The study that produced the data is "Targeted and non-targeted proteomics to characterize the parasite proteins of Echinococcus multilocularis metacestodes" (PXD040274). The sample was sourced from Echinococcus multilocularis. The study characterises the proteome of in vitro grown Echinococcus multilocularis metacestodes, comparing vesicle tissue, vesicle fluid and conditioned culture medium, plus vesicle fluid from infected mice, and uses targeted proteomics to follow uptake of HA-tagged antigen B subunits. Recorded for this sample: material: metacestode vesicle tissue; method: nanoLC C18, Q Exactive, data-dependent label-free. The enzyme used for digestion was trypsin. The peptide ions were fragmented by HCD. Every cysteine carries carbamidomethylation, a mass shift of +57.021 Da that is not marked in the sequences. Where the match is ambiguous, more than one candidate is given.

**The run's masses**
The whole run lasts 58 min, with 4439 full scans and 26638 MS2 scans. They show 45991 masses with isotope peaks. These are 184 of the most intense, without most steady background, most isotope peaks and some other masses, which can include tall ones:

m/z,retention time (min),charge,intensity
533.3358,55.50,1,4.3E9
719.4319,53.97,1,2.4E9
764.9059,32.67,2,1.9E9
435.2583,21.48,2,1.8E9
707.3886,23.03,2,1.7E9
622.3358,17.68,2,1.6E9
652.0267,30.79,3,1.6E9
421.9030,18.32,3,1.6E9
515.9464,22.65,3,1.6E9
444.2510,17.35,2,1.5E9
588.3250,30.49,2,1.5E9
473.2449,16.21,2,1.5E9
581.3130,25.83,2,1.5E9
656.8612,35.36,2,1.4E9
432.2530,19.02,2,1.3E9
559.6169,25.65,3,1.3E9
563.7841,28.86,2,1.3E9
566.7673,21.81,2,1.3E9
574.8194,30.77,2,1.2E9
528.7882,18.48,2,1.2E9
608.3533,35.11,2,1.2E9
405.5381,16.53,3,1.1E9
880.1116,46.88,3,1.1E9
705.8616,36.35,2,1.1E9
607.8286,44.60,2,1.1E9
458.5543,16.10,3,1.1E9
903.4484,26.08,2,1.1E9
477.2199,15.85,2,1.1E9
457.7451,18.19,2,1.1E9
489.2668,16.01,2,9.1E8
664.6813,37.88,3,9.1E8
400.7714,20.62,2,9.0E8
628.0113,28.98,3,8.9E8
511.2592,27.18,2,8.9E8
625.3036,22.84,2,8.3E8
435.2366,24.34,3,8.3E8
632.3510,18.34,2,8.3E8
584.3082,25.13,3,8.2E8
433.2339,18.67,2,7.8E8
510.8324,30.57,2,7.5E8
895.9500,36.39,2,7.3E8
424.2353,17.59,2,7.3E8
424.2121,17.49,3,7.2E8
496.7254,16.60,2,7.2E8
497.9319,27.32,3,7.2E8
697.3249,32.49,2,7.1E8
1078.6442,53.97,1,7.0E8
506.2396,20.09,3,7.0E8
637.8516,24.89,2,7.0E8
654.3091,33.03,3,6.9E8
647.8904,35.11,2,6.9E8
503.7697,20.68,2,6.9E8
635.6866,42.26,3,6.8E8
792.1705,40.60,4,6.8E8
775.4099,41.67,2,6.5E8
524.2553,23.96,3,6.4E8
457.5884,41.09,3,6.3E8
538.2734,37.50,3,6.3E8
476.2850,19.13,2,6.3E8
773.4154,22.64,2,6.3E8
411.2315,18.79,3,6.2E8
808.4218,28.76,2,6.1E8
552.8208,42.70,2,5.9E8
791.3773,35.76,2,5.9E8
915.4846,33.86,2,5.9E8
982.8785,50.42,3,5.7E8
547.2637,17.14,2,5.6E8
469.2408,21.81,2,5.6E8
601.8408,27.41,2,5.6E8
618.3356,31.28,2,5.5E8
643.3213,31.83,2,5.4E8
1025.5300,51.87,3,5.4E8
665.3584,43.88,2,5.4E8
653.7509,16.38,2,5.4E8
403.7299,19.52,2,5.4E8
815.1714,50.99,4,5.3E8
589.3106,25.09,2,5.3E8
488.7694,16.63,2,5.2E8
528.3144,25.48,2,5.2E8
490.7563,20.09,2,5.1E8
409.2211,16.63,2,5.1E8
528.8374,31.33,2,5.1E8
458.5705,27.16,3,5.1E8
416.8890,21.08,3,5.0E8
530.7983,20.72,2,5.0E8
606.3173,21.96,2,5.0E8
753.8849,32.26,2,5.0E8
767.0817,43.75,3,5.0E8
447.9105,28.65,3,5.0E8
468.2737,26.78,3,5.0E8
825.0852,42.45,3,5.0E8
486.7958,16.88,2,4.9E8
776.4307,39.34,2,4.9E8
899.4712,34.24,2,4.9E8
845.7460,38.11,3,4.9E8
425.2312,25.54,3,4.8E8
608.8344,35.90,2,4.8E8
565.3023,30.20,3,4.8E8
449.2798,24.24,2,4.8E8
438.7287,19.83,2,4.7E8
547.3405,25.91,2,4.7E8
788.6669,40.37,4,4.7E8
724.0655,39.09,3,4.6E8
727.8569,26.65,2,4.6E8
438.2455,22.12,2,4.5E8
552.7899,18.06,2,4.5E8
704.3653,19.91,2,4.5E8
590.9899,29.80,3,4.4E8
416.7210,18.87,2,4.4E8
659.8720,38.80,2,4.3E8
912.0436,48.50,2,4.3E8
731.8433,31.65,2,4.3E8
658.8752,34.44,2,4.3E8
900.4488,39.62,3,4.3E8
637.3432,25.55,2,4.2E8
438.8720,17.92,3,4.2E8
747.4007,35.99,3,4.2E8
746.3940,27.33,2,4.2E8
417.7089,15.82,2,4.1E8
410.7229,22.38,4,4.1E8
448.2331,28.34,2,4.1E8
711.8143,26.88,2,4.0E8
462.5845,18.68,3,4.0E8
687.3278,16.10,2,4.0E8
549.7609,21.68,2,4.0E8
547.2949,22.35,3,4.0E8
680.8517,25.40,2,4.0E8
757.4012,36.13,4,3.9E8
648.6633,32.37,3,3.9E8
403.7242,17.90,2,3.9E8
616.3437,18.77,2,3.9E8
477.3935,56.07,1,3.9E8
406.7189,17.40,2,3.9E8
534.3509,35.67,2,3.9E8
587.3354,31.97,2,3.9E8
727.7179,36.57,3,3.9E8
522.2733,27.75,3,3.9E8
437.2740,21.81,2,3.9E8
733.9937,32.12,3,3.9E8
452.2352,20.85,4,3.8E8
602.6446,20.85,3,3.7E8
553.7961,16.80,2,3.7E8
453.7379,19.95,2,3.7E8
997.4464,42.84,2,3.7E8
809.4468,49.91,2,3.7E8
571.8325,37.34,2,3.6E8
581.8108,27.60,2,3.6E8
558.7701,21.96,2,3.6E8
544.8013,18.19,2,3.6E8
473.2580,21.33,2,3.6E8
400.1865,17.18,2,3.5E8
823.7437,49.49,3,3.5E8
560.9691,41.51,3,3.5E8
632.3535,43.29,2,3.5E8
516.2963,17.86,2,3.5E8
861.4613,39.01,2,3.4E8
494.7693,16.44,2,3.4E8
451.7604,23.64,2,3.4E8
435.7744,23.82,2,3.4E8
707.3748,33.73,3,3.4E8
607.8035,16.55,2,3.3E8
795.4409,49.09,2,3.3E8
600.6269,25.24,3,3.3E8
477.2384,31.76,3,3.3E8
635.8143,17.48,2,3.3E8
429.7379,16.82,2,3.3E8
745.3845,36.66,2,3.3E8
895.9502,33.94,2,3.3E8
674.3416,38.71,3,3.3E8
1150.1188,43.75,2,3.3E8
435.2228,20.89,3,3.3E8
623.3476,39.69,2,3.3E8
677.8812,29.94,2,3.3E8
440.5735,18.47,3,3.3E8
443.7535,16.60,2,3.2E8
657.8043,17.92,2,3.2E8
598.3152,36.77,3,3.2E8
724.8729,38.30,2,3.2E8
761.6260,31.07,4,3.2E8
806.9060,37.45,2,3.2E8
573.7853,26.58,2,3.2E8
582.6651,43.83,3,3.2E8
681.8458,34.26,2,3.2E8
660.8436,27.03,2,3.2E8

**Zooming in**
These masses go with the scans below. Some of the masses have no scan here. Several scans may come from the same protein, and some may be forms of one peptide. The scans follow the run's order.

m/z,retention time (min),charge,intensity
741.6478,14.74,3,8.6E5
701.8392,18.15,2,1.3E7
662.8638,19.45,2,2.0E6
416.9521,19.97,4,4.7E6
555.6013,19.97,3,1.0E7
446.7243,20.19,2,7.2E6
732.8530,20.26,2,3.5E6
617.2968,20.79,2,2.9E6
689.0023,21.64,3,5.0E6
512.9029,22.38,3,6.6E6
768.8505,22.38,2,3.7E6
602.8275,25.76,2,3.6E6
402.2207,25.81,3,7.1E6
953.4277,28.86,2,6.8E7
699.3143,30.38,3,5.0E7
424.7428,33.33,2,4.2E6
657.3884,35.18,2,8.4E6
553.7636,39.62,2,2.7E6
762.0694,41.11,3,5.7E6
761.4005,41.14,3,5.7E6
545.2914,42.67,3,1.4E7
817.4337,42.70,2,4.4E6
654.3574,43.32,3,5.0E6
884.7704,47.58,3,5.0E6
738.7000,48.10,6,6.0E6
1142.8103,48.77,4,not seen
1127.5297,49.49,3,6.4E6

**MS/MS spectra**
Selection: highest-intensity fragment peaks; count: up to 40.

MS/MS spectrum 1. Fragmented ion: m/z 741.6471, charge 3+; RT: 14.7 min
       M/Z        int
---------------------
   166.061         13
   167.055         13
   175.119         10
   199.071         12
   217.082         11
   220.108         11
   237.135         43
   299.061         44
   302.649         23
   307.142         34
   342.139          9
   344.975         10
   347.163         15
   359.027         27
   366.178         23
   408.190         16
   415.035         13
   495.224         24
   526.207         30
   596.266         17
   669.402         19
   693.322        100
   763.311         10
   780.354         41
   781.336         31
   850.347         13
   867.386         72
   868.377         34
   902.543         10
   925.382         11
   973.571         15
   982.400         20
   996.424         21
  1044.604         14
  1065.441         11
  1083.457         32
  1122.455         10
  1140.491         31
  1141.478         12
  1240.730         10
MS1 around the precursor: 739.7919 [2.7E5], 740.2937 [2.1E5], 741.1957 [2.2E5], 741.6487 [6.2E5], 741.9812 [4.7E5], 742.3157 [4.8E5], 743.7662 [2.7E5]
Identified fragments: 307.142 is y2 +CK | 408.190 is y3 +T | 495.224 is y4 +S | 596.266 is y5 +T | 693.322 is y6 +P | 347.163 is y6²⁺ | 780.354 is y7 +S | 867.386 is y8 +S | 996.424 is y9 +E | 237.135 is b2 +VH | 366.178 is b3 +E | 526.207 is b4 +C | 781.336 is b7 +PSA | 868.377 is b8 +S | 925.382 is b9 +G | 982.400 is b10 +G | 1083.457 is b11 +T | 1140.491 is b12 +G | 763.311 is b7-H2O | 850.347 is b8-H2O | 1065.441 is b11-H2O | 1122.455 is b12-H2O | 199.071 is internal-SE-H2O | 217.082 is internal-SE
Sequence: VHECPSASGGTGSESSPTSTCK, very high
Source protein: Ubiquitin conjugating enzyme E2 J1 (EmuJ_000406600, A0A068Y3U3)

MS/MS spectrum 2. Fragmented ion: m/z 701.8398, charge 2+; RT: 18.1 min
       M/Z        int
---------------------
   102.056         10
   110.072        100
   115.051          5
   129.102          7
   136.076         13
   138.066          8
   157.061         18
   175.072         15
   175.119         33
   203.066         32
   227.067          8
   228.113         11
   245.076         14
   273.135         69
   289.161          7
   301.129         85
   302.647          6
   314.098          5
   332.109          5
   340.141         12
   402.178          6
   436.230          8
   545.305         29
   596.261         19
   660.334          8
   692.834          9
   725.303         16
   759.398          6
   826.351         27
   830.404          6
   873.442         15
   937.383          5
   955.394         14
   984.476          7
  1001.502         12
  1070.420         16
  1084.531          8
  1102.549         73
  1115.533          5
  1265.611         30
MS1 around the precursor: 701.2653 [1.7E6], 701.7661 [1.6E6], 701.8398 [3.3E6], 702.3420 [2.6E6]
Identified fragments: 175.119 is y1 +R | 545.305 is y4 +QLE | 660.334 is y5 +D | 759.398 is y6 +V | 873.442 is y7 +N | 1001.502 is y8 +Q | 1102.549 is y9 +T | 1265.611 is y10 +Y | 301.129 is b2 +HY | 402.178 is b3 +T | 984.476 is y8-NH3 | 1084.531 is y9-H2O | 273.135 is a2 | 692.834 is p-H2O²⁺ | 102.056 is imm(E) | 110.072 is imm(H) | 136.076 is imm(Y)
Sequence: HYTQNVDQLER, very high
Source protein: NAD-dependent protein deacetylase (EmuJ_001065100, A0A068YEF4)

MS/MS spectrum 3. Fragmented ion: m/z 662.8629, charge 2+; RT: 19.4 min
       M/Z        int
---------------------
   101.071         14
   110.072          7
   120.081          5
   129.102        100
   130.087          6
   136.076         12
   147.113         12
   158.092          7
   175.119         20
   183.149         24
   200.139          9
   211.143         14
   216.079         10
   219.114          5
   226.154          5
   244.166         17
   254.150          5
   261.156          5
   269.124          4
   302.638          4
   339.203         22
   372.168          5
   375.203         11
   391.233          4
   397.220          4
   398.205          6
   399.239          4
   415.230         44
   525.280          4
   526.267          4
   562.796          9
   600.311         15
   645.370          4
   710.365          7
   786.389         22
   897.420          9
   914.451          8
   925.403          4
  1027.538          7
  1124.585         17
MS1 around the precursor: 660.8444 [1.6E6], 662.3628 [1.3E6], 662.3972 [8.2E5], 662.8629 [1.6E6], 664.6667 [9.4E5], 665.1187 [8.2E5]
Identified fragments: 147.113 is y1 +K | 261.156 is y2 +N | 415.230 is y4 +PG | 600.311 is y6 +GQ | 786.389 is y7 +W | 914.451 is y8 +Q | 1027.538 is y9 +L | 1124.585 is y10 +P | 562.796 is y10²⁺ | 200.139 is b2 +AK | 129.102 is y1-H2O | 130.087 is y1-NH3 | 397.220 is y4-H2O | 398.205 is y4-NH3 | 526.267 is y5-NH3 | 897.420 is y8-NH3 | 269.124 is internal-PGN | 339.203 is internal-PLQ | 372.168 is internal-QWG | 525.280 is internal-PLQW | 710.365 is internal-PLQWGQ | 101.071 is imm(Q)
Sequence: AKPLQWGQPGNK picked at isotope +1, very high
Source protein: NAD-dependent protein deacetylase (EmuJ_001065100, A0A068YEF4)

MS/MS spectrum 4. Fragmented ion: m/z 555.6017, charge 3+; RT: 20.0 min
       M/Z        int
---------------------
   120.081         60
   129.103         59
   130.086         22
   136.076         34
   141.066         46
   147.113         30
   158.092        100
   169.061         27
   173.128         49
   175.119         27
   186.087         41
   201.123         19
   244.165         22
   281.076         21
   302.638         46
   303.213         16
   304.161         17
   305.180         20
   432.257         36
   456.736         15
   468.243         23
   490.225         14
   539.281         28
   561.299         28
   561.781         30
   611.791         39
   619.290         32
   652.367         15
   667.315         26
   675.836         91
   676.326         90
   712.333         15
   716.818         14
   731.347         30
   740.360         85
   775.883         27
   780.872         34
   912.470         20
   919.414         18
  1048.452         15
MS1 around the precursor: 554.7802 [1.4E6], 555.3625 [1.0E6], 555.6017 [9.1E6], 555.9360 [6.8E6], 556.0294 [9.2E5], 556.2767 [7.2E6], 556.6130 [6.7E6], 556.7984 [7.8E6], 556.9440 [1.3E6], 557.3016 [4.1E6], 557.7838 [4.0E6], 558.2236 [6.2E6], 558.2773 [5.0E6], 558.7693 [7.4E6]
Identified fragments: 147.113 is y1 +K | 303.213 is y2 +R | 432.257 is y3 +E | 561.299 is y4 +E | 561.781 is y8²⁺ | 619.290 is y9²⁺ +D | 675.836 is y10²⁺ +L | 740.360 is y11²⁺ +E | 775.883 is y12²⁺ +A | 186.087 is b2 +NA | 129.103 is y1-H2O | 130.086 is y1-NH3 | 731.347 is y11-H2O²⁺ | 169.061 is b2-NH3 | 158.092 is a2 | 120.081 is imm(F)
Sequence: NAELDREFEEERK, very high
Source protein: NAD-dependent protein deacetylase (EmuJ_001065100, A0A068YEF4)
Probably co-isolated: QGTFHSQQTLAYGTK, 3+, precursor 556.28. Ions: 305.180 is y3 | 468.243 is y4 | 539.281 is y5 | 652.367 is y6

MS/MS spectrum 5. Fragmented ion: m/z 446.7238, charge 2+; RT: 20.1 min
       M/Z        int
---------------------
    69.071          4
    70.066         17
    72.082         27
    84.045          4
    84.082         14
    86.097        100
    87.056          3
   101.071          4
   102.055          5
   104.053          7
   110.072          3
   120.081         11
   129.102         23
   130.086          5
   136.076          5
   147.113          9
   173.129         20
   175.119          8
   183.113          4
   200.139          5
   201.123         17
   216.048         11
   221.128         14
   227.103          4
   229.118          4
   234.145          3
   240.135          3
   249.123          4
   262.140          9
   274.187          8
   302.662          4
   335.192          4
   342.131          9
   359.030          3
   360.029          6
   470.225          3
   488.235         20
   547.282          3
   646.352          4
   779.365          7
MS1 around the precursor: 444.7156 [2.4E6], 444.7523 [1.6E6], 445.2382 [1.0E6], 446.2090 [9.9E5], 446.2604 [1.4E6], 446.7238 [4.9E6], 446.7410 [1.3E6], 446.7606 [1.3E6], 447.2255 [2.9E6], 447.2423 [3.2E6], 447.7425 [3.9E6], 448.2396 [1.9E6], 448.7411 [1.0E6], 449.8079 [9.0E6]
Identified fragments: 147.113 is y1 +K | 262.140 is y2 +D | 488.235 is y4 +PE | 201.123 is b2 +IS | 129.102 is y1-H2O | 130.086 is y1-NH3 | 470.225 is y4-H2O | 183.113 is b2-H2O | 240.135 is b3-H2O | 173.129 is a2 | 227.103 is internal-PE | 342.131 is internal-PED | 70.066 is imm(P) | 84.045 is imm(E-H2O) | 84.082 is imm(K-NH3) | 86.097 is imm(L/I) | 102.055 is imm(E) | 120.081 is imm(F)
Sequence: ISGFPEDK, very high
Source protein: NAD-dependent protein deacetylase (EmuJ_001065100, A0A068YEF4)

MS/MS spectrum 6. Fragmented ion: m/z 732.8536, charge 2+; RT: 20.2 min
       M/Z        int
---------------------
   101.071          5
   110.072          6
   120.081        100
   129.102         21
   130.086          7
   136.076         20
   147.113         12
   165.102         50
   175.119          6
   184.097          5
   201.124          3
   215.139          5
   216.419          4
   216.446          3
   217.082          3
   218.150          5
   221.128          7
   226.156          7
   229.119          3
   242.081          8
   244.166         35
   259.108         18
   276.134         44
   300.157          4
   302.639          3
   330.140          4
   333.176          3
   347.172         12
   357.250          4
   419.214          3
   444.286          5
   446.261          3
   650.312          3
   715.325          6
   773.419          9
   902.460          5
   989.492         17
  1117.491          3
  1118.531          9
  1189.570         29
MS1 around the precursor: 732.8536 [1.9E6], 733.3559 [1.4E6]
Identified fragments: 147.113 is y1 +K | 244.166 is y2 +P | 357.250 is y3 +L | 444.286 is y4 +S | 773.419 is y7 +SNQ | 902.460 is y8 +E | 989.492 is y9 +S | 1118.531 is y10 +E | 1189.570 is y11 +A | 276.134 is b2 +FQ | 347.172 is b3 +A | 129.102 is y1-H2O | 130.086 is y1-NH3 | 226.156 is y2-H2O | 650.312 is y12-H2O²⁺ | 259.108 is b2-NH3 | 201.124 is internal-SL | 217.082 is internal-ES | 330.140 is internal-SNQ | 101.071 is imm(Q) | 120.081 is imm(F)
Sequence: FQAESESNQSLPK, very high
Source protein: NECAP protein CG9132 (EmuJ_000149100, A0A087VZS0)

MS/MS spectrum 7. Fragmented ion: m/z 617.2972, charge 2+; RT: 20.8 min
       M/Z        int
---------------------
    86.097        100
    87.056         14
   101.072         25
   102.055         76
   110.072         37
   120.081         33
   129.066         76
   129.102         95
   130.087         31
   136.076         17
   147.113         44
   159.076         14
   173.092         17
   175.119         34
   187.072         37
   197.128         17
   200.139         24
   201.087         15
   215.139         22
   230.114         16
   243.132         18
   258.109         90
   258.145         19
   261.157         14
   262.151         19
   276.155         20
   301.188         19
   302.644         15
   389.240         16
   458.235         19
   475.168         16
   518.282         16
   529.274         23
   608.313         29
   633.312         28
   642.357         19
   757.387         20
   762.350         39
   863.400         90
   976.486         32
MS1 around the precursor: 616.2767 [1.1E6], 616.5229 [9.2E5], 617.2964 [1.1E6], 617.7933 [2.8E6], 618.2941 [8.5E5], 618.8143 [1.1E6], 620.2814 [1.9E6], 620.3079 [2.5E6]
Identified fragments: 147.113 is y1 +K | 276.155 is y2 +E | 389.240 is y3 +I | 518.282 is y4 +E | 633.312 is y5 +D | 762.350 is y6 +E | 863.400 is y7 +T | 976.486 is y8 +L | 129.066 is b2 +AG | 258.109 is b3 +E | 129.102 is y1-H2O | 130.087 is y1-NH3 | 258.145 is y2-H2O | 101.072 is a2 | 230.114 is a3 | 159.076 is internal-GE-CO | 187.072 is internal-GE | 197.128 is internal-LT-H2O | 215.139 is internal-LT | 243.132 is internal-EL | 475.168 is internal-TEDE | 86.097 is imm(L/I) | 102.055 is imm(E)
Sequence: AGELTEDEIEK, very high
Source protein: Small ribosomal subunit protein uS13 (EmuJ_000980000, A0A068YIH4)
Probably co-isolated: AENYDIAPADR, 2+, precursor 617.79. Ions: 175.119 is y1 | 201.087 is b2 | 458.235 is y4 | 529.274 is y5 | 642.357 is y6 | 757.387 is y7

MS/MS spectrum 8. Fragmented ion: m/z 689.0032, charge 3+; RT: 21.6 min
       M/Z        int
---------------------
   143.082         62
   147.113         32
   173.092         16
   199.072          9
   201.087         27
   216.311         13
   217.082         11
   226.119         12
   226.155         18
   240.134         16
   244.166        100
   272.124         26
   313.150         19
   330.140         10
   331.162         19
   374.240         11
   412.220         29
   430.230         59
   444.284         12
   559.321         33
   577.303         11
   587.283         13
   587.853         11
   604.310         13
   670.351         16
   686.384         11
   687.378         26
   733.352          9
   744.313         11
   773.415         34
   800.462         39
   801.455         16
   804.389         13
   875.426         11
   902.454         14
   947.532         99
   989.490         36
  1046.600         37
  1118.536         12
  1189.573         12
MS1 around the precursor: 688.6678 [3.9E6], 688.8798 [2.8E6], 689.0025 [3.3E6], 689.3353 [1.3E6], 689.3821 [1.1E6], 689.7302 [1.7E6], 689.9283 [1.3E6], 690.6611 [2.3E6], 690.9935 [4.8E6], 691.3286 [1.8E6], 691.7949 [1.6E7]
Identified fragments: 147.113 is y1 +K | 244.166 is y2 +P | 444.284 is y4 +SL | 686.384 is y6 +NQ | 773.415 is y7 +S | 902.454 is y8 +E | 989.490 is y9 +S | 1118.536 is y10 +E | 1189.573 is y11 +A | 143.082 is b2 +AA | 272.124 is b3 +E | 875.426 is b8 | 226.155 is y2-H2O | 330.140 is internal-SNQ
Sequence: AAEAEKFQAESESNQSLPK picked at isotope +1, very high
Source protein: NECAP protein CG9132 (EmuJ_000149100, A0A087VZS0)

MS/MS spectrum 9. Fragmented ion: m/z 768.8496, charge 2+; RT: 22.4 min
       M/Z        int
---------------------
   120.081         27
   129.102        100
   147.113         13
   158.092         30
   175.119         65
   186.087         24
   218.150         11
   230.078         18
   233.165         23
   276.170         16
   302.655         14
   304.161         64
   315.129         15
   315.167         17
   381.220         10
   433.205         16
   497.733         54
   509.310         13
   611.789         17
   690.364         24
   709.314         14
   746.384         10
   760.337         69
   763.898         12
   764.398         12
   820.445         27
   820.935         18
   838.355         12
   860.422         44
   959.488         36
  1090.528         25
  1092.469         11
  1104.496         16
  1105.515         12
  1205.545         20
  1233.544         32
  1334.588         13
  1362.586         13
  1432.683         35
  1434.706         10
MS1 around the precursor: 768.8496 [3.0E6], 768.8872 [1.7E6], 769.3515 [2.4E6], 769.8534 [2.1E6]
Compared with scan 4, the neutral mass is about 128.10 Da lighter. Recurring here: that scan's b2. Shifted by that mass, divided by the ion's charge: that scan's y2 to 175.119 (y1 here), y3 to 304.161 (y2 here), y4 to 433.205 (y3 here), y8²⁺ to 497.733 (y7²⁺ here), y10²⁺ to 611.789 (y9²⁺ here).
Identified fragments: 175.119 is y1 +R | 304.161 is y2 +E | 433.205 is y3 +E | 709.314 is y5 +FE | 838.355 is y6 +E | 497.733 is y7²⁺ +R | 611.789 is y9²⁺ +LD | 186.087 is b2 +NA | 315.129 is b3 +E | 1104.496 is b9 | 1233.544 is b10 +E | 1362.586 is b11 +E | 1092.469 is y8-NH3 | 1205.545 is y9-NH3 | 1334.588 is y10-NH3 | 158.092 is a2 | 760.337 is p-NH3²⁺ | 120.081 is imm(F)
Sequence: NAELDREFEEER, very high
Source protein: NAD-dependent protein deacetylase (EmuJ_001065100, A0A068YEF4)

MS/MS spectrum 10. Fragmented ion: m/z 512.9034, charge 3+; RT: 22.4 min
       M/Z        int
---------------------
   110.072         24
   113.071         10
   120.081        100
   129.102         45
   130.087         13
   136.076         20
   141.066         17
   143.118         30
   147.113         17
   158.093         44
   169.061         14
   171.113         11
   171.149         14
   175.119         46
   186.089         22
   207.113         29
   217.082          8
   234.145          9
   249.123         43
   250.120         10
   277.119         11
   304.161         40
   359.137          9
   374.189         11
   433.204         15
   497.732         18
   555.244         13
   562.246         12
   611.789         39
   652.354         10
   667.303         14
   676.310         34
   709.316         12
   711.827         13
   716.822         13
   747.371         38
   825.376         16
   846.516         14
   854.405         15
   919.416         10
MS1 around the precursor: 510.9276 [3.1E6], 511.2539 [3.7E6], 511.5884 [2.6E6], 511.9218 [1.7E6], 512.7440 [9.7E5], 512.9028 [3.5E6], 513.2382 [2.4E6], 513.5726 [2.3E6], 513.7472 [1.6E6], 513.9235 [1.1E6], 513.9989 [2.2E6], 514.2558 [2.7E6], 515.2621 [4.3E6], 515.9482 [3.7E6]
Same neutral mass as scan 9, in a different charge state and at about the same time. Shared peaks include scan 9's b2, y1, y2, y3, y5, y7²⁺ and y9²⁺.
Identified fragments: 175.119 is y1 +R | 304.161 is y2 +E | 433.204 is y3 +E | 562.246 is y4 +E | 709.316 is y5 +F | 497.732 is y7²⁺ +RE | 555.244 is y8²⁺ +D | 611.789 is y9²⁺ +L | 676.310 is y10²⁺ +E | 711.827 is y11²⁺ +A | 186.089 is b2 +NA | 667.303 is y10-H2O²⁺ | 169.061 is b2-NH3 | 158.093 is a2 | 249.123 is internal-EF-CO | 277.119 is internal-EF | 120.081 is imm(F)
Sequence: NAELDREFEEER, very high
Source protein: NAD-dependent protein deacetylase (EmuJ_001065100, A0A068YEF4)

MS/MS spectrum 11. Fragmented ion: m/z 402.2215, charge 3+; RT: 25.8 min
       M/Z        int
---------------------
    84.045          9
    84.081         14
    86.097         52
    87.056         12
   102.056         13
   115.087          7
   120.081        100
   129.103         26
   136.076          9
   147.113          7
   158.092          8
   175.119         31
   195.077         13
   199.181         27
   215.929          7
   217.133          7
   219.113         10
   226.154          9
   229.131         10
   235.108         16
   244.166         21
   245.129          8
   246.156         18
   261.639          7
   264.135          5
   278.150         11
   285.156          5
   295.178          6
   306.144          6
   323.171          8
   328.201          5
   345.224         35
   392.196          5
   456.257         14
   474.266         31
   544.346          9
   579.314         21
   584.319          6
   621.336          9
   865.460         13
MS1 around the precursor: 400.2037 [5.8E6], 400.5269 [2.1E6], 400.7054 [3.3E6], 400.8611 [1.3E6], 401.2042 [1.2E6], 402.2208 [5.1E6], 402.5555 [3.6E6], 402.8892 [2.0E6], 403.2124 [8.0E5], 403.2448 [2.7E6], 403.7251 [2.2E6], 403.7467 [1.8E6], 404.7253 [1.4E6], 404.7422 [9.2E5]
Identified fragments: 175.119 is y1 +R | 246.156 is y2 +A | 345.224 is y3 +V | 474.266 is y4 +E | 621.336 is y5 +F | 865.460 is y7 +PF | 584.319 is b5 | 158.092 is y1-NH3 | 229.131 is y2-NH3 | 328.201 is y3-NH3 | 456.257 is y4-H2O | 195.077 is b2-NH3 | 323.171 is b3-NH3 | 87.056 is a1 | 217.133 is internal-PF-CO | 226.154 is internal-PK | 245.129 is internal-PF | 392.196 is internal-PFF | 84.045 is imm(E-H2O) | 84.081 is imm(K-NH3) | 102.056 is imm(E) | 120.081 is imm(F)
Sequence: NPKPFFEVAR, very high
Source protein: NAD-dependent protein deacetylase (EmuJ_001065100, A0A068YEF4)

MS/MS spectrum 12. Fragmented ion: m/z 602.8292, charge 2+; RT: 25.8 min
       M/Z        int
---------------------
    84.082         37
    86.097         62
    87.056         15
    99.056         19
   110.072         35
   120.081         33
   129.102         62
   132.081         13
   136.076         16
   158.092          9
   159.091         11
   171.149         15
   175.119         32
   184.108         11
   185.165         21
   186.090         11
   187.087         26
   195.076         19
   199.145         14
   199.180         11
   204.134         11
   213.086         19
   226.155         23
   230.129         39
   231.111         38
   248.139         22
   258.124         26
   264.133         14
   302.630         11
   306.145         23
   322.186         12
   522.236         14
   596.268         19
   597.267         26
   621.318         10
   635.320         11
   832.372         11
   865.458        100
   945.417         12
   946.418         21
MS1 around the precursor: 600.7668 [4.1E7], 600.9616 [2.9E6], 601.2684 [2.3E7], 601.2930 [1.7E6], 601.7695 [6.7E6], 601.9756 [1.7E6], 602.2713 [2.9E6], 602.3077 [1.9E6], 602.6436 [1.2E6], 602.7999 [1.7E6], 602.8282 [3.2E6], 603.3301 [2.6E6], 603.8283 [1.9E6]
Identified fragments: 175.119 is y1 +R | 865.458 is y7 | 158.092 is y1-NH3 | 195.076 is b2-NH3 | 322.186 is b3-H2O | 87.056 is a1 | 184.108 is a2 | 84.082 is imm(K-NH3) | 120.081 is imm(F)
Sequence: NPKPFFEVAR, low
Source protein: NAD-dependent protein deacetylase (EmuJ_001065100, A0A068YEF4), if the peptide is right

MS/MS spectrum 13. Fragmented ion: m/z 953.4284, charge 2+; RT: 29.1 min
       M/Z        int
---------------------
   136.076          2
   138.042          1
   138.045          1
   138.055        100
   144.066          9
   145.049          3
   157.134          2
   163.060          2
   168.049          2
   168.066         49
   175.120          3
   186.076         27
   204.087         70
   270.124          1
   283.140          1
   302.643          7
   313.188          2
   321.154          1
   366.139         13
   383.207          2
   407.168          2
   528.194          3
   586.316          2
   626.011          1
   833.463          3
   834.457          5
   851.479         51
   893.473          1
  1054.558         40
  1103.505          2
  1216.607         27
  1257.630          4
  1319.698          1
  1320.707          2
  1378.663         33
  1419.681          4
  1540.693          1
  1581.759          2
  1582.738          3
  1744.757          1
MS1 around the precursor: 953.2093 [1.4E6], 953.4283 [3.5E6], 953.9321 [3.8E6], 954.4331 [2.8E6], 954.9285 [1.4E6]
Identified fragments: none made
Sequence: unidentified

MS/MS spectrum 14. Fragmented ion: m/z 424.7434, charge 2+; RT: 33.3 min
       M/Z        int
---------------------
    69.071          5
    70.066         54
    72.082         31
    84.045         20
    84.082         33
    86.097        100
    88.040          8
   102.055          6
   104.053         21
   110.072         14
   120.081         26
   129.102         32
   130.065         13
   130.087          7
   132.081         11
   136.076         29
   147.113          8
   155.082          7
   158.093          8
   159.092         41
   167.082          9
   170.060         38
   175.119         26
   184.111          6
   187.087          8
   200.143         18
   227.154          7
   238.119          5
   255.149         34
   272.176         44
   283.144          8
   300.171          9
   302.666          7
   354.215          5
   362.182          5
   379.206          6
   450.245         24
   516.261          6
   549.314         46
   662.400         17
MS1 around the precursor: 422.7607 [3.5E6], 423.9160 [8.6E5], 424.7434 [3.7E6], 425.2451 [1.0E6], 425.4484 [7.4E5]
Identified fragments: 175.119 is y1 +R | 379.206 is y3 +GF | 450.245 is y4 +A | 549.314 is y5 +V | 662.400 is y6 +L | 300.171 is b2 +WL | 158.093 is y1-NH3 | 362.182 is y3-NH3 | 272.176 is a2 | 72.082 is imm(V) | 86.097 is imm(L/I) | 120.081 is imm(F) | 159.092 is imm(W)
Sequence: WLVAGFR, very high
Source protein: NAD-dependent protein deacetylase (EmuJ_001065100, A0A068YEF4)

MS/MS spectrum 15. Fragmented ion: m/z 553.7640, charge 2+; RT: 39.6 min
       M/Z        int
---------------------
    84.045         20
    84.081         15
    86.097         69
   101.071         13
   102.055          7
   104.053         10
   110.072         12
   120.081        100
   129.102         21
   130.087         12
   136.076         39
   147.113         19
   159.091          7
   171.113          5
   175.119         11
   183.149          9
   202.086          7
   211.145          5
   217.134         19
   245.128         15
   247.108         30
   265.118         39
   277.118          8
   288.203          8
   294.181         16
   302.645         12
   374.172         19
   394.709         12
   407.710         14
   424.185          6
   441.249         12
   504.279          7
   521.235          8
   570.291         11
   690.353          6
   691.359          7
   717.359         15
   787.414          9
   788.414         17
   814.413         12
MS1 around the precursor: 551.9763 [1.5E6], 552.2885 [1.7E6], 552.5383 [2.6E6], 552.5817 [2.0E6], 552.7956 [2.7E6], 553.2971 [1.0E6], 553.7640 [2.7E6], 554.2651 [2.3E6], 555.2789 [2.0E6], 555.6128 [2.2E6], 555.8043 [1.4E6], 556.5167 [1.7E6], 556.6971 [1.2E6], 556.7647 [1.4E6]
Identified fragments: 147.113 is y1 +K | 294.181 is y2 +F | 441.249 is y3 +F | 570.291 is y4 +E | 717.359 is y5 +F | 814.413 is y6 +P | 407.710 is y6²⁺ | 129.102 is y1-H2O | 130.087 is y1-NH3 | 102.055 is a1 | 265.118 is a2 | 217.134 is internal-PF-CO | 245.128 is internal-PF | 277.118 is internal-FE | 374.172 is internal-PFE | 424.185 is internal-FEF | 521.235 is internal-PFEF | 84.045 is imm(E-H2O) | 84.081 is imm(K-NH3) | 120.081 is imm(F) | 136.076 is imm(Y)
Sequence: EYPFEFFK, very high
Source protein: NAD-dependent protein deacetylase (EmuJ_001065100, A0A068YEF4)

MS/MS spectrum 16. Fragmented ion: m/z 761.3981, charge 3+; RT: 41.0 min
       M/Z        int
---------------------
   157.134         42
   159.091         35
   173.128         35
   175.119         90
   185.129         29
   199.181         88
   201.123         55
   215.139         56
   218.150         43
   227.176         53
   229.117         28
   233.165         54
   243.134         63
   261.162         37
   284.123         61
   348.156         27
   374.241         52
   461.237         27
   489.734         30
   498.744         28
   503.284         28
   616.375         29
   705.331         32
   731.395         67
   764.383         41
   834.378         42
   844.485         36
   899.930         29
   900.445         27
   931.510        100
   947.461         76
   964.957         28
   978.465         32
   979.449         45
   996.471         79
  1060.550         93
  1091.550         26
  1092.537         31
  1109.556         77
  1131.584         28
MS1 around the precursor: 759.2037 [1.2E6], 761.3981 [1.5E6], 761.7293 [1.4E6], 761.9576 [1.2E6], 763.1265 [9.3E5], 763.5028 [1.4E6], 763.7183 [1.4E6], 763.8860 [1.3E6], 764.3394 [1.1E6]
Identified fragments: 218.150 is y2 +AK | 374.241 is y4 +GV | 503.284 is y5 +E | 616.375 is y6 +L | 731.395 is y7 +D | 844.485 is y8 +L | 931.510 is y9 +S | 1060.550 is y10 +E | 996.471 is b10 | 498.744 is b10²⁺ | 1109.556 is b11 +L | 201.123 is y2-NH3 | 764.383 is y15-H2O²⁺ | 978.465 is b10-H2O | 979.449 is b10-NH3 | 489.734 is b10-H2O²⁺ | 1091.550 is b11-H2O | 1092.537 is b11-NH3 | 157.134 is internal-AL-CO | 185.129 is internal-AL | 199.181 is internal-LL-CO | 215.139 is internal-LE-CO | 227.176 is internal-LL | 229.117 is internal-LD | 243.134 is internal-LE
Sequence: QALHLSSSDGLLESLDLEGVAK, high
Source protein: NAD-dependent protein deacetylase (EmuJ_001065100, A0A068YEF4)

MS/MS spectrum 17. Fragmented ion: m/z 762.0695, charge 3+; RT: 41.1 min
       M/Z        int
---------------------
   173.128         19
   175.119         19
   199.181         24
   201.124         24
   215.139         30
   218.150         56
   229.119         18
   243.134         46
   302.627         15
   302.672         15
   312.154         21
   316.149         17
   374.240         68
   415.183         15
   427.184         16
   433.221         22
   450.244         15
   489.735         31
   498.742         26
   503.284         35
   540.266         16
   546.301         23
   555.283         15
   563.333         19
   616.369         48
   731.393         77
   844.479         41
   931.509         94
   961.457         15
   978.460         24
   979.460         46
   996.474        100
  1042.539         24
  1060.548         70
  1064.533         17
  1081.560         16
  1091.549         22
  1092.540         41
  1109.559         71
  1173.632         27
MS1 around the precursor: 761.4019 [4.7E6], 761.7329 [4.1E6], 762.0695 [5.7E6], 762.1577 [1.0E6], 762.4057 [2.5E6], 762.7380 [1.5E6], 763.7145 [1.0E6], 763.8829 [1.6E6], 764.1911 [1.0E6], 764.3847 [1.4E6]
Identified fragments: 218.150 is y2 +AK | 374.240 is y4 +GV | 503.284 is y5 +E | 616.369 is y6 +L | 731.393 is y7 +D | 844.479 is y8 +L | 931.509 is y9 +S | 1060.548 is y10 +E | 1173.632 is y11 +L | 450.244 is b4 | 563.333 is b5 +L | 996.474 is b10 | 498.742 is b10²⁺ | 1109.559 is b11 +L | 555.283 is b11²⁺ | 201.124 is y2-NH3 | 1042.539 is y10-H2O | 433.221 is b4-NH3 | 546.301 is b5-NH3 | 978.460 is b10-H2O | 979.460 is b10-NH3 | 489.735 is b10-H2O²⁺ | 1091.549 is b11-H2O | 1092.540 is b11-NH3 | 1081.560 is a11 | 215.139 is internal-LE-CO | 229.119 is internal-LD | 243.134 is internal-LE | 316.149 is internal-SLD | 415.183 is internal-DLEG
Sequence: QALHLSSSDGLLESLDLEGVAK picked at isotope +2, very high
Source protein: NAD-dependent protein deacetylase (EmuJ_001065100, A0A068YEF4)

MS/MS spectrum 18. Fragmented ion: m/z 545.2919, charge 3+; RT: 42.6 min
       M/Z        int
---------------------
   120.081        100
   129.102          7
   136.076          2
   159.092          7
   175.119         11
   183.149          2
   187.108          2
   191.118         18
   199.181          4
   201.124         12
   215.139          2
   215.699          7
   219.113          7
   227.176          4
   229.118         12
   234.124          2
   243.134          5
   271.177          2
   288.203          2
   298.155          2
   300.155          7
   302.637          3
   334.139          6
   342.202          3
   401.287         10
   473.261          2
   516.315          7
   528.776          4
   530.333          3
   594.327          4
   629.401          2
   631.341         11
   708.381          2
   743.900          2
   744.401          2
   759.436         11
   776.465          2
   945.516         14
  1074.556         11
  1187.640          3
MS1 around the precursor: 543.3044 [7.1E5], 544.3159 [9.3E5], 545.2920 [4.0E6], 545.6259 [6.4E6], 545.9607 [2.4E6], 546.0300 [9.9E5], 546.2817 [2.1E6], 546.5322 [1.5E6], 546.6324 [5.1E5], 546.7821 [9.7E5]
Identified fragments: 175.119 is y1 +R | 288.203 is y2 +L | 401.287 is y3 +L | 516.315 is y4 +D | 631.341 is y5 +D | 759.436 is y6 +K | 945.516 is y7 +W | 473.261 is y7²⁺ | 1074.556 is y8 +E | 1187.640 is y9 +L | 594.327 is y9²⁺ | 708.381 is y11²⁺ +DL | 743.900 is y12²⁺ +A | 219.113 is b2 +FA | 334.139 is b3 +D | 271.177 is y2-NH3 | 528.776 is y8-H2O²⁺ | 191.118 is a2 | 199.181 is internal-LL-CO | 201.124 is internal-DL-CO | 215.139 is internal-LE-CO | 227.176 is internal-LL | 229.118 is internal-DL | 243.134 is internal-LE | 300.155 is internal-ADL | 342.202 is internal-DLL | 120.081 is imm(F) | 159.092 is imm(W) | 744.401 is y12²⁺+i
Sequence: FADLLEWKDDLLR, very high
Source protein: NAD-dependent protein deacetylase (EmuJ_001065100, A0A068YEF4)

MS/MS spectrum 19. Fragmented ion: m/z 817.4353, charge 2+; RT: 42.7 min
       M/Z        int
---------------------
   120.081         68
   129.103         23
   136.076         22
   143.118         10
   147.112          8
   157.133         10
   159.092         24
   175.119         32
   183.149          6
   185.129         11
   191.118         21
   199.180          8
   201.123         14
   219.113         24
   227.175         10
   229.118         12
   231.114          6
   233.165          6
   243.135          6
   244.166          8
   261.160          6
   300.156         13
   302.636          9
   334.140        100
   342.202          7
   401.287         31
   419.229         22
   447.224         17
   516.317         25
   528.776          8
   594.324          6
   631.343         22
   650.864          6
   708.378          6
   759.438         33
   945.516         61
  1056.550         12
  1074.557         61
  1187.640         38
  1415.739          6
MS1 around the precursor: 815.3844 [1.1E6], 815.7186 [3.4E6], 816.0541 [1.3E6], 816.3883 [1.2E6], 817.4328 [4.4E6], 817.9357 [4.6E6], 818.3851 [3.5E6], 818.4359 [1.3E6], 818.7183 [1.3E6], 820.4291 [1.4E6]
The same neutral mass as scan 18, at another charge and at about the same time. The peaks in common include scan 18's y4, y5, y6, y7, y8, y9, y9²⁺ and y11²⁺.
Identified fragments: 175.119 is y1 +R | 401.287 is y3 +LL | 516.317 is y4 +D | 631.343 is y5 +D | 759.438 is y6 +K | 945.516 is y7 +W | 1074.557 is y8 +E | 1187.640 is y9 +L | 594.324 is y9²⁺ | 650.864 is y10²⁺ +L | 1415.739 is y11 +D | 708.378 is y11²⁺ | 219.113 is b2 +FA | 334.140 is b3 +D | 447.224 is b4 +L | 1056.550 is y8-H2O | 528.776 is y8-H2O²⁺ | 191.118 is a2 | 419.229 is a4 | 199.180 is internal-LL-CO | 201.123 is internal-DL-CO | 227.175 is internal-LL | 229.118 is internal-DL | 243.135 is internal-LE | 300.156 is internal-ADL | 342.202 is internal-DLL | 120.081 is imm(F) | 159.092 is imm(W)
Sequence: FADLLEWKDDLLR, very high
Source protein: NAD-dependent protein deacetylase (EmuJ_001065100, A0A068YEF4)

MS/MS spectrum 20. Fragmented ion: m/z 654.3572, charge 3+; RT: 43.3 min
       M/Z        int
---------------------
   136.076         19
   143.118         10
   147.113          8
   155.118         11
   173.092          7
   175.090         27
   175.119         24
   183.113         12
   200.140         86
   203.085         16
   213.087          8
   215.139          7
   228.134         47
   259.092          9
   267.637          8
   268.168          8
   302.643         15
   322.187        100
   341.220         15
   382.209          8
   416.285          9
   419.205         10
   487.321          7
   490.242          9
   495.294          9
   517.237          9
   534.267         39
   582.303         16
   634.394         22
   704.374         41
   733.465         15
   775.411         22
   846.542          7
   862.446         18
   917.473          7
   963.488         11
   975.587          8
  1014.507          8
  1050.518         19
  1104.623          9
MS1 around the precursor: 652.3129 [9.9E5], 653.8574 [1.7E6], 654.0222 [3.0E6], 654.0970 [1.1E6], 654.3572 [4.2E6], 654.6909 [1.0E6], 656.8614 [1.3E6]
Identified fragments: 175.119 is y1 +R | 322.187 is y2 +F | 534.267 is y4 +PD | 267.637 is y4²⁺ | 704.374 is y6 +GI | 775.411 is y7 +A | 862.446 is y8 +S | 963.488 is y9 +T | 1050.518 is y10 +S | 582.303 is y11²⁺ +I | 228.134 is b2 +NI | 341.220 is b3 +I | 419.205 is y3-H2O | 517.237 is y4-NH3 | 495.294 is b5-H2O | 200.140 is a2 | 173.092 is internal-TA | 213.087 is internal-PD | 215.139 is internal-IT | 268.168 is internal-GIP
Sequence: NIITAVGAGISTSAGIPDFR picked at isotope +1, very high
Source protein: NAD-dependent protein deacetylase (EmuJ_001065100, A0A068YEF4)

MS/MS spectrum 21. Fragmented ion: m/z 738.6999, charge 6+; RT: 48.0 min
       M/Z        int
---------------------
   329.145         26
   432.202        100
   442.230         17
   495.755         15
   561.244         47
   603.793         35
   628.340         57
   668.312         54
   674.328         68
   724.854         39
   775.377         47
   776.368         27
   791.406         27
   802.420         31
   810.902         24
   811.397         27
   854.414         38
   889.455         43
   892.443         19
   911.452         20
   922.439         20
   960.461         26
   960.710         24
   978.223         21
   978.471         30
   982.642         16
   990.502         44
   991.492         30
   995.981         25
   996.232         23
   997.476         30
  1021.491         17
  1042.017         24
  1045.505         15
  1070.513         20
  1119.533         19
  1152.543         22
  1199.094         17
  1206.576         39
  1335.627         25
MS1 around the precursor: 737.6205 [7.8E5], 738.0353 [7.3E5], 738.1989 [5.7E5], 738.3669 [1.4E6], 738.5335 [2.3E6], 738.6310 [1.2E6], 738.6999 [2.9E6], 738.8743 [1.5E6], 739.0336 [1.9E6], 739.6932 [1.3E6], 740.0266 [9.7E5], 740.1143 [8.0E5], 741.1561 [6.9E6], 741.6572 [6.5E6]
Identified fragments: none made
Sequence: not identified

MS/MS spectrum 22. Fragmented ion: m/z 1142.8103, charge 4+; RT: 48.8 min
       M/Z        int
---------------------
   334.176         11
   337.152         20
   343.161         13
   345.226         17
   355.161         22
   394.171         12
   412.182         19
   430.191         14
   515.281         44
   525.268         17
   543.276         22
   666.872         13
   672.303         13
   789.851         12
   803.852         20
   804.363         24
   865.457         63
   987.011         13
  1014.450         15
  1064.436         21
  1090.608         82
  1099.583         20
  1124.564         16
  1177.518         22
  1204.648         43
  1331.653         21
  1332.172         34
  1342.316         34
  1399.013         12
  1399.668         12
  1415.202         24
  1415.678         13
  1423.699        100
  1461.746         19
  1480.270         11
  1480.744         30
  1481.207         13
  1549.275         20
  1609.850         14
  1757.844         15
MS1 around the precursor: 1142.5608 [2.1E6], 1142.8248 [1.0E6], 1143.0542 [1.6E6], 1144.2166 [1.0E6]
Identified fragments: 345.226 is y3 +VAR | 865.457 is y7 | 1090.608 is y9 +PK | 1204.648 is y10 +N | 666.872 is y11²⁺ +K | 1124.564 is y18²⁺ | 1331.653 is y22²⁺ | 1423.699 is y24²⁺ +PS | 1480.270 is y25²⁺ +L | 430.191 is b5 | 543.276 is b6 +I | 1177.518 is b11 | 803.852 is b14²⁺ +EYH | 1415.202 is y24-NH3²⁺ | 355.161 is b4-H2O | 412.182 is b5-H2O | 525.268 is b6-H2O | 515.281 is a6 | 334.176 is internal-GIY | 343.161 is internal-DNL
Sequence: SPSTGIYDNLEEYHLPSPMSVFELSYFEKNPKPFFEVAR picked at isotope +3, high
Source protein: NAD-dependent protein deacetylase (EmuJ_001065100, A0A068YEF4)

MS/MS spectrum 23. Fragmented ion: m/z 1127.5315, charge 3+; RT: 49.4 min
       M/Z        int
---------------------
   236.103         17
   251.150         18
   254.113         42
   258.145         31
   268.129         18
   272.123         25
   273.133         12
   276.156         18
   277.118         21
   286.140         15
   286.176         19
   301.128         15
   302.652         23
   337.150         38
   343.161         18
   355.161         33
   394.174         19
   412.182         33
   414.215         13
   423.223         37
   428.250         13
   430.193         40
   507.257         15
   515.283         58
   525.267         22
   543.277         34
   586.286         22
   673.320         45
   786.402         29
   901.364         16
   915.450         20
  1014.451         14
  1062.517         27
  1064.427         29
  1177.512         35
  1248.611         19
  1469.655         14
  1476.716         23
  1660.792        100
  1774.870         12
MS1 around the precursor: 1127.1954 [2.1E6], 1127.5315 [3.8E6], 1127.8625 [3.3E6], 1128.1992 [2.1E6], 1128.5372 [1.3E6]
Identified fragments: 276.156 is y2 +EK | 423.223 is y3 +F | 586.286 is y4 +Y | 673.320 is y5 +S | 786.402 is y6 +L | 915.450 is y7 +E | 1062.517 is y8 +F | 1248.611 is y10 +SV | 1476.716 is y12 +PM | 1660.792 is y14 +PS | 272.123 is b3 +SPS | 430.193 is b5 +TG | 543.277 is b6 +I | 1469.655 is b13 | 258.145 is y2-H2O | 254.113 is b3-H2O | 355.161 is b4-H2O | 412.182 is b5-H2O | 525.267 is b6-H2O | 515.283 is a6 | 251.150 is internal-HL | 268.129 is internal-PST-H2O | 273.133 is internal-YH-CO | 277.118 is internal-FE | 286.140 is internal-PST | 301.128 is internal-YH | 343.161 is internal-DNL | 414.215 is internal-YHL
Sequence: SPSTGIYDNLEEYHLPSPMSVFELSYFEK picked at isotope +1, very high
Source protein: NAD-dependent protein deacetylase (EmuJ_001065100, A0A068YEF4)

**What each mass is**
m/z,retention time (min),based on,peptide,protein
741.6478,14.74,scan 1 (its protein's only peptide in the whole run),VHECPSASGGTGSESSPTSTCK,Ubiquitin conjugating enzyme E2 J1 (A0A068Y3U3) (rests on one peptide)
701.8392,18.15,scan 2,HYTQNVDQLER,NAD-dependent protein deacetylase (A0A068YEF4)
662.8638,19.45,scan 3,AKPLQWGQPGNK picked at isotope +1,NAD-dependent protein deacetylase (A0A068YEF4)
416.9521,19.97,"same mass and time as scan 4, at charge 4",NAELDREFEEERK,NAD-dependent protein deacetylase (A0A068YEF4)
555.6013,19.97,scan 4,NAELDREFEEERK,NAD-dependent protein deacetylase (A0A068YEF4)
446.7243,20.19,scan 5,ISGFPEDK,NAD-dependent protein deacetylase (A0A068YEF4)
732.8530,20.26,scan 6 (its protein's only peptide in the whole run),FQAESESNQSLPK,NECAP protein CG9132 (A0A087VZS0) (rests on one peptide)
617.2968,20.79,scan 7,AGELTEDEIEK,Small ribosomal subunit protein uS13 (A0A068YIH4)
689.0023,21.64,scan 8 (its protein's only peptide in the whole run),AAEAEKFQAESESNQSLPK picked at isotope +1,NECAP protein CG9132 (A0A087VZS0) (rests on one peptide)
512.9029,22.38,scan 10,NAELDREFEEER,NAD-dependent protein deacetylase (A0A068YEF4)
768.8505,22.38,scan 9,NAELDREFEEER,NAD-dependent protein deacetylase (A0A068YEF4)
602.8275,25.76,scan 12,NPKPFFEVAR (uncertain),"NAD-dependent protein deacetylase (A0A068YEF4), if the peptide is right"
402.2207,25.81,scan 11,NPKPFFEVAR,NAD-dependent protein deacetylase (A0A068YEF4)
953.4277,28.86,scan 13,unknown,-
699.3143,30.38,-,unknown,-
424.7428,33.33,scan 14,WLVAGFR,NAD-dependent protein deacetylase (A0A068YEF4)
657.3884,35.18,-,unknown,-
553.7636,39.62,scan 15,EYPFEFFK,NAD-dependent protein deacetylase (A0A068YEF4)
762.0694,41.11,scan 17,QALHLSSSDGLLESLDLEGVAK picked at isotope +2,NAD-dependent protein deacetylase (A0A068YEF4)
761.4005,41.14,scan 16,QALHLSSSDGLLESLDLEGVAK,NAD-dependent protein deacetylase (A0A068YEF4)
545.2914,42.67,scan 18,FADLLEWKDDLLR,NAD-dependent protein deacetylase (A0A068YEF4)
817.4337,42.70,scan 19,FADLLEWKDDLLR,NAD-dependent protein deacetylase (A0A068YEF4)
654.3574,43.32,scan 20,NIITAVGAGISTSAGIPDFR picked at isotope +1,NAD-dependent protein deacetylase (A0A068YEF4)
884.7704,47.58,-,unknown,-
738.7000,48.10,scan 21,unknown,-
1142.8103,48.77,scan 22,SPSTGIYDNLEEYHLPSPMSVFELSYFEKNPKPFFEVAR picked at isotope +3,NAD-dependent protein deacetylase (A0A068YEF4)
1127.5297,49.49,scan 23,SPSTGIYDNLEEYHLPSPMSVFELSYFEK picked at isotope +1,NAD-dependent protein deacetylase (A0A068YEF4)

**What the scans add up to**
- Scans 2, 3, 4, 5, 9, 10, 11, 14, 15, 16, 17, 18, 19, 20, 22 and 23: 13 peptides of NAD-dependent protein deacetylase (EmuJ_001065100, A0A068YEF4). These scans cover residues 10-31, 40-98, 126-144, 163-170, 266-284, 300-312 and 318-330 of its 333 residues. Scan 12 may belong here too.
- Scans 6 and 8: 2 peptides of NECAP protein CG9132 (EmuJ_000149100, A0A087VZS0). These scans cover residues 136-154 of its 274 residues.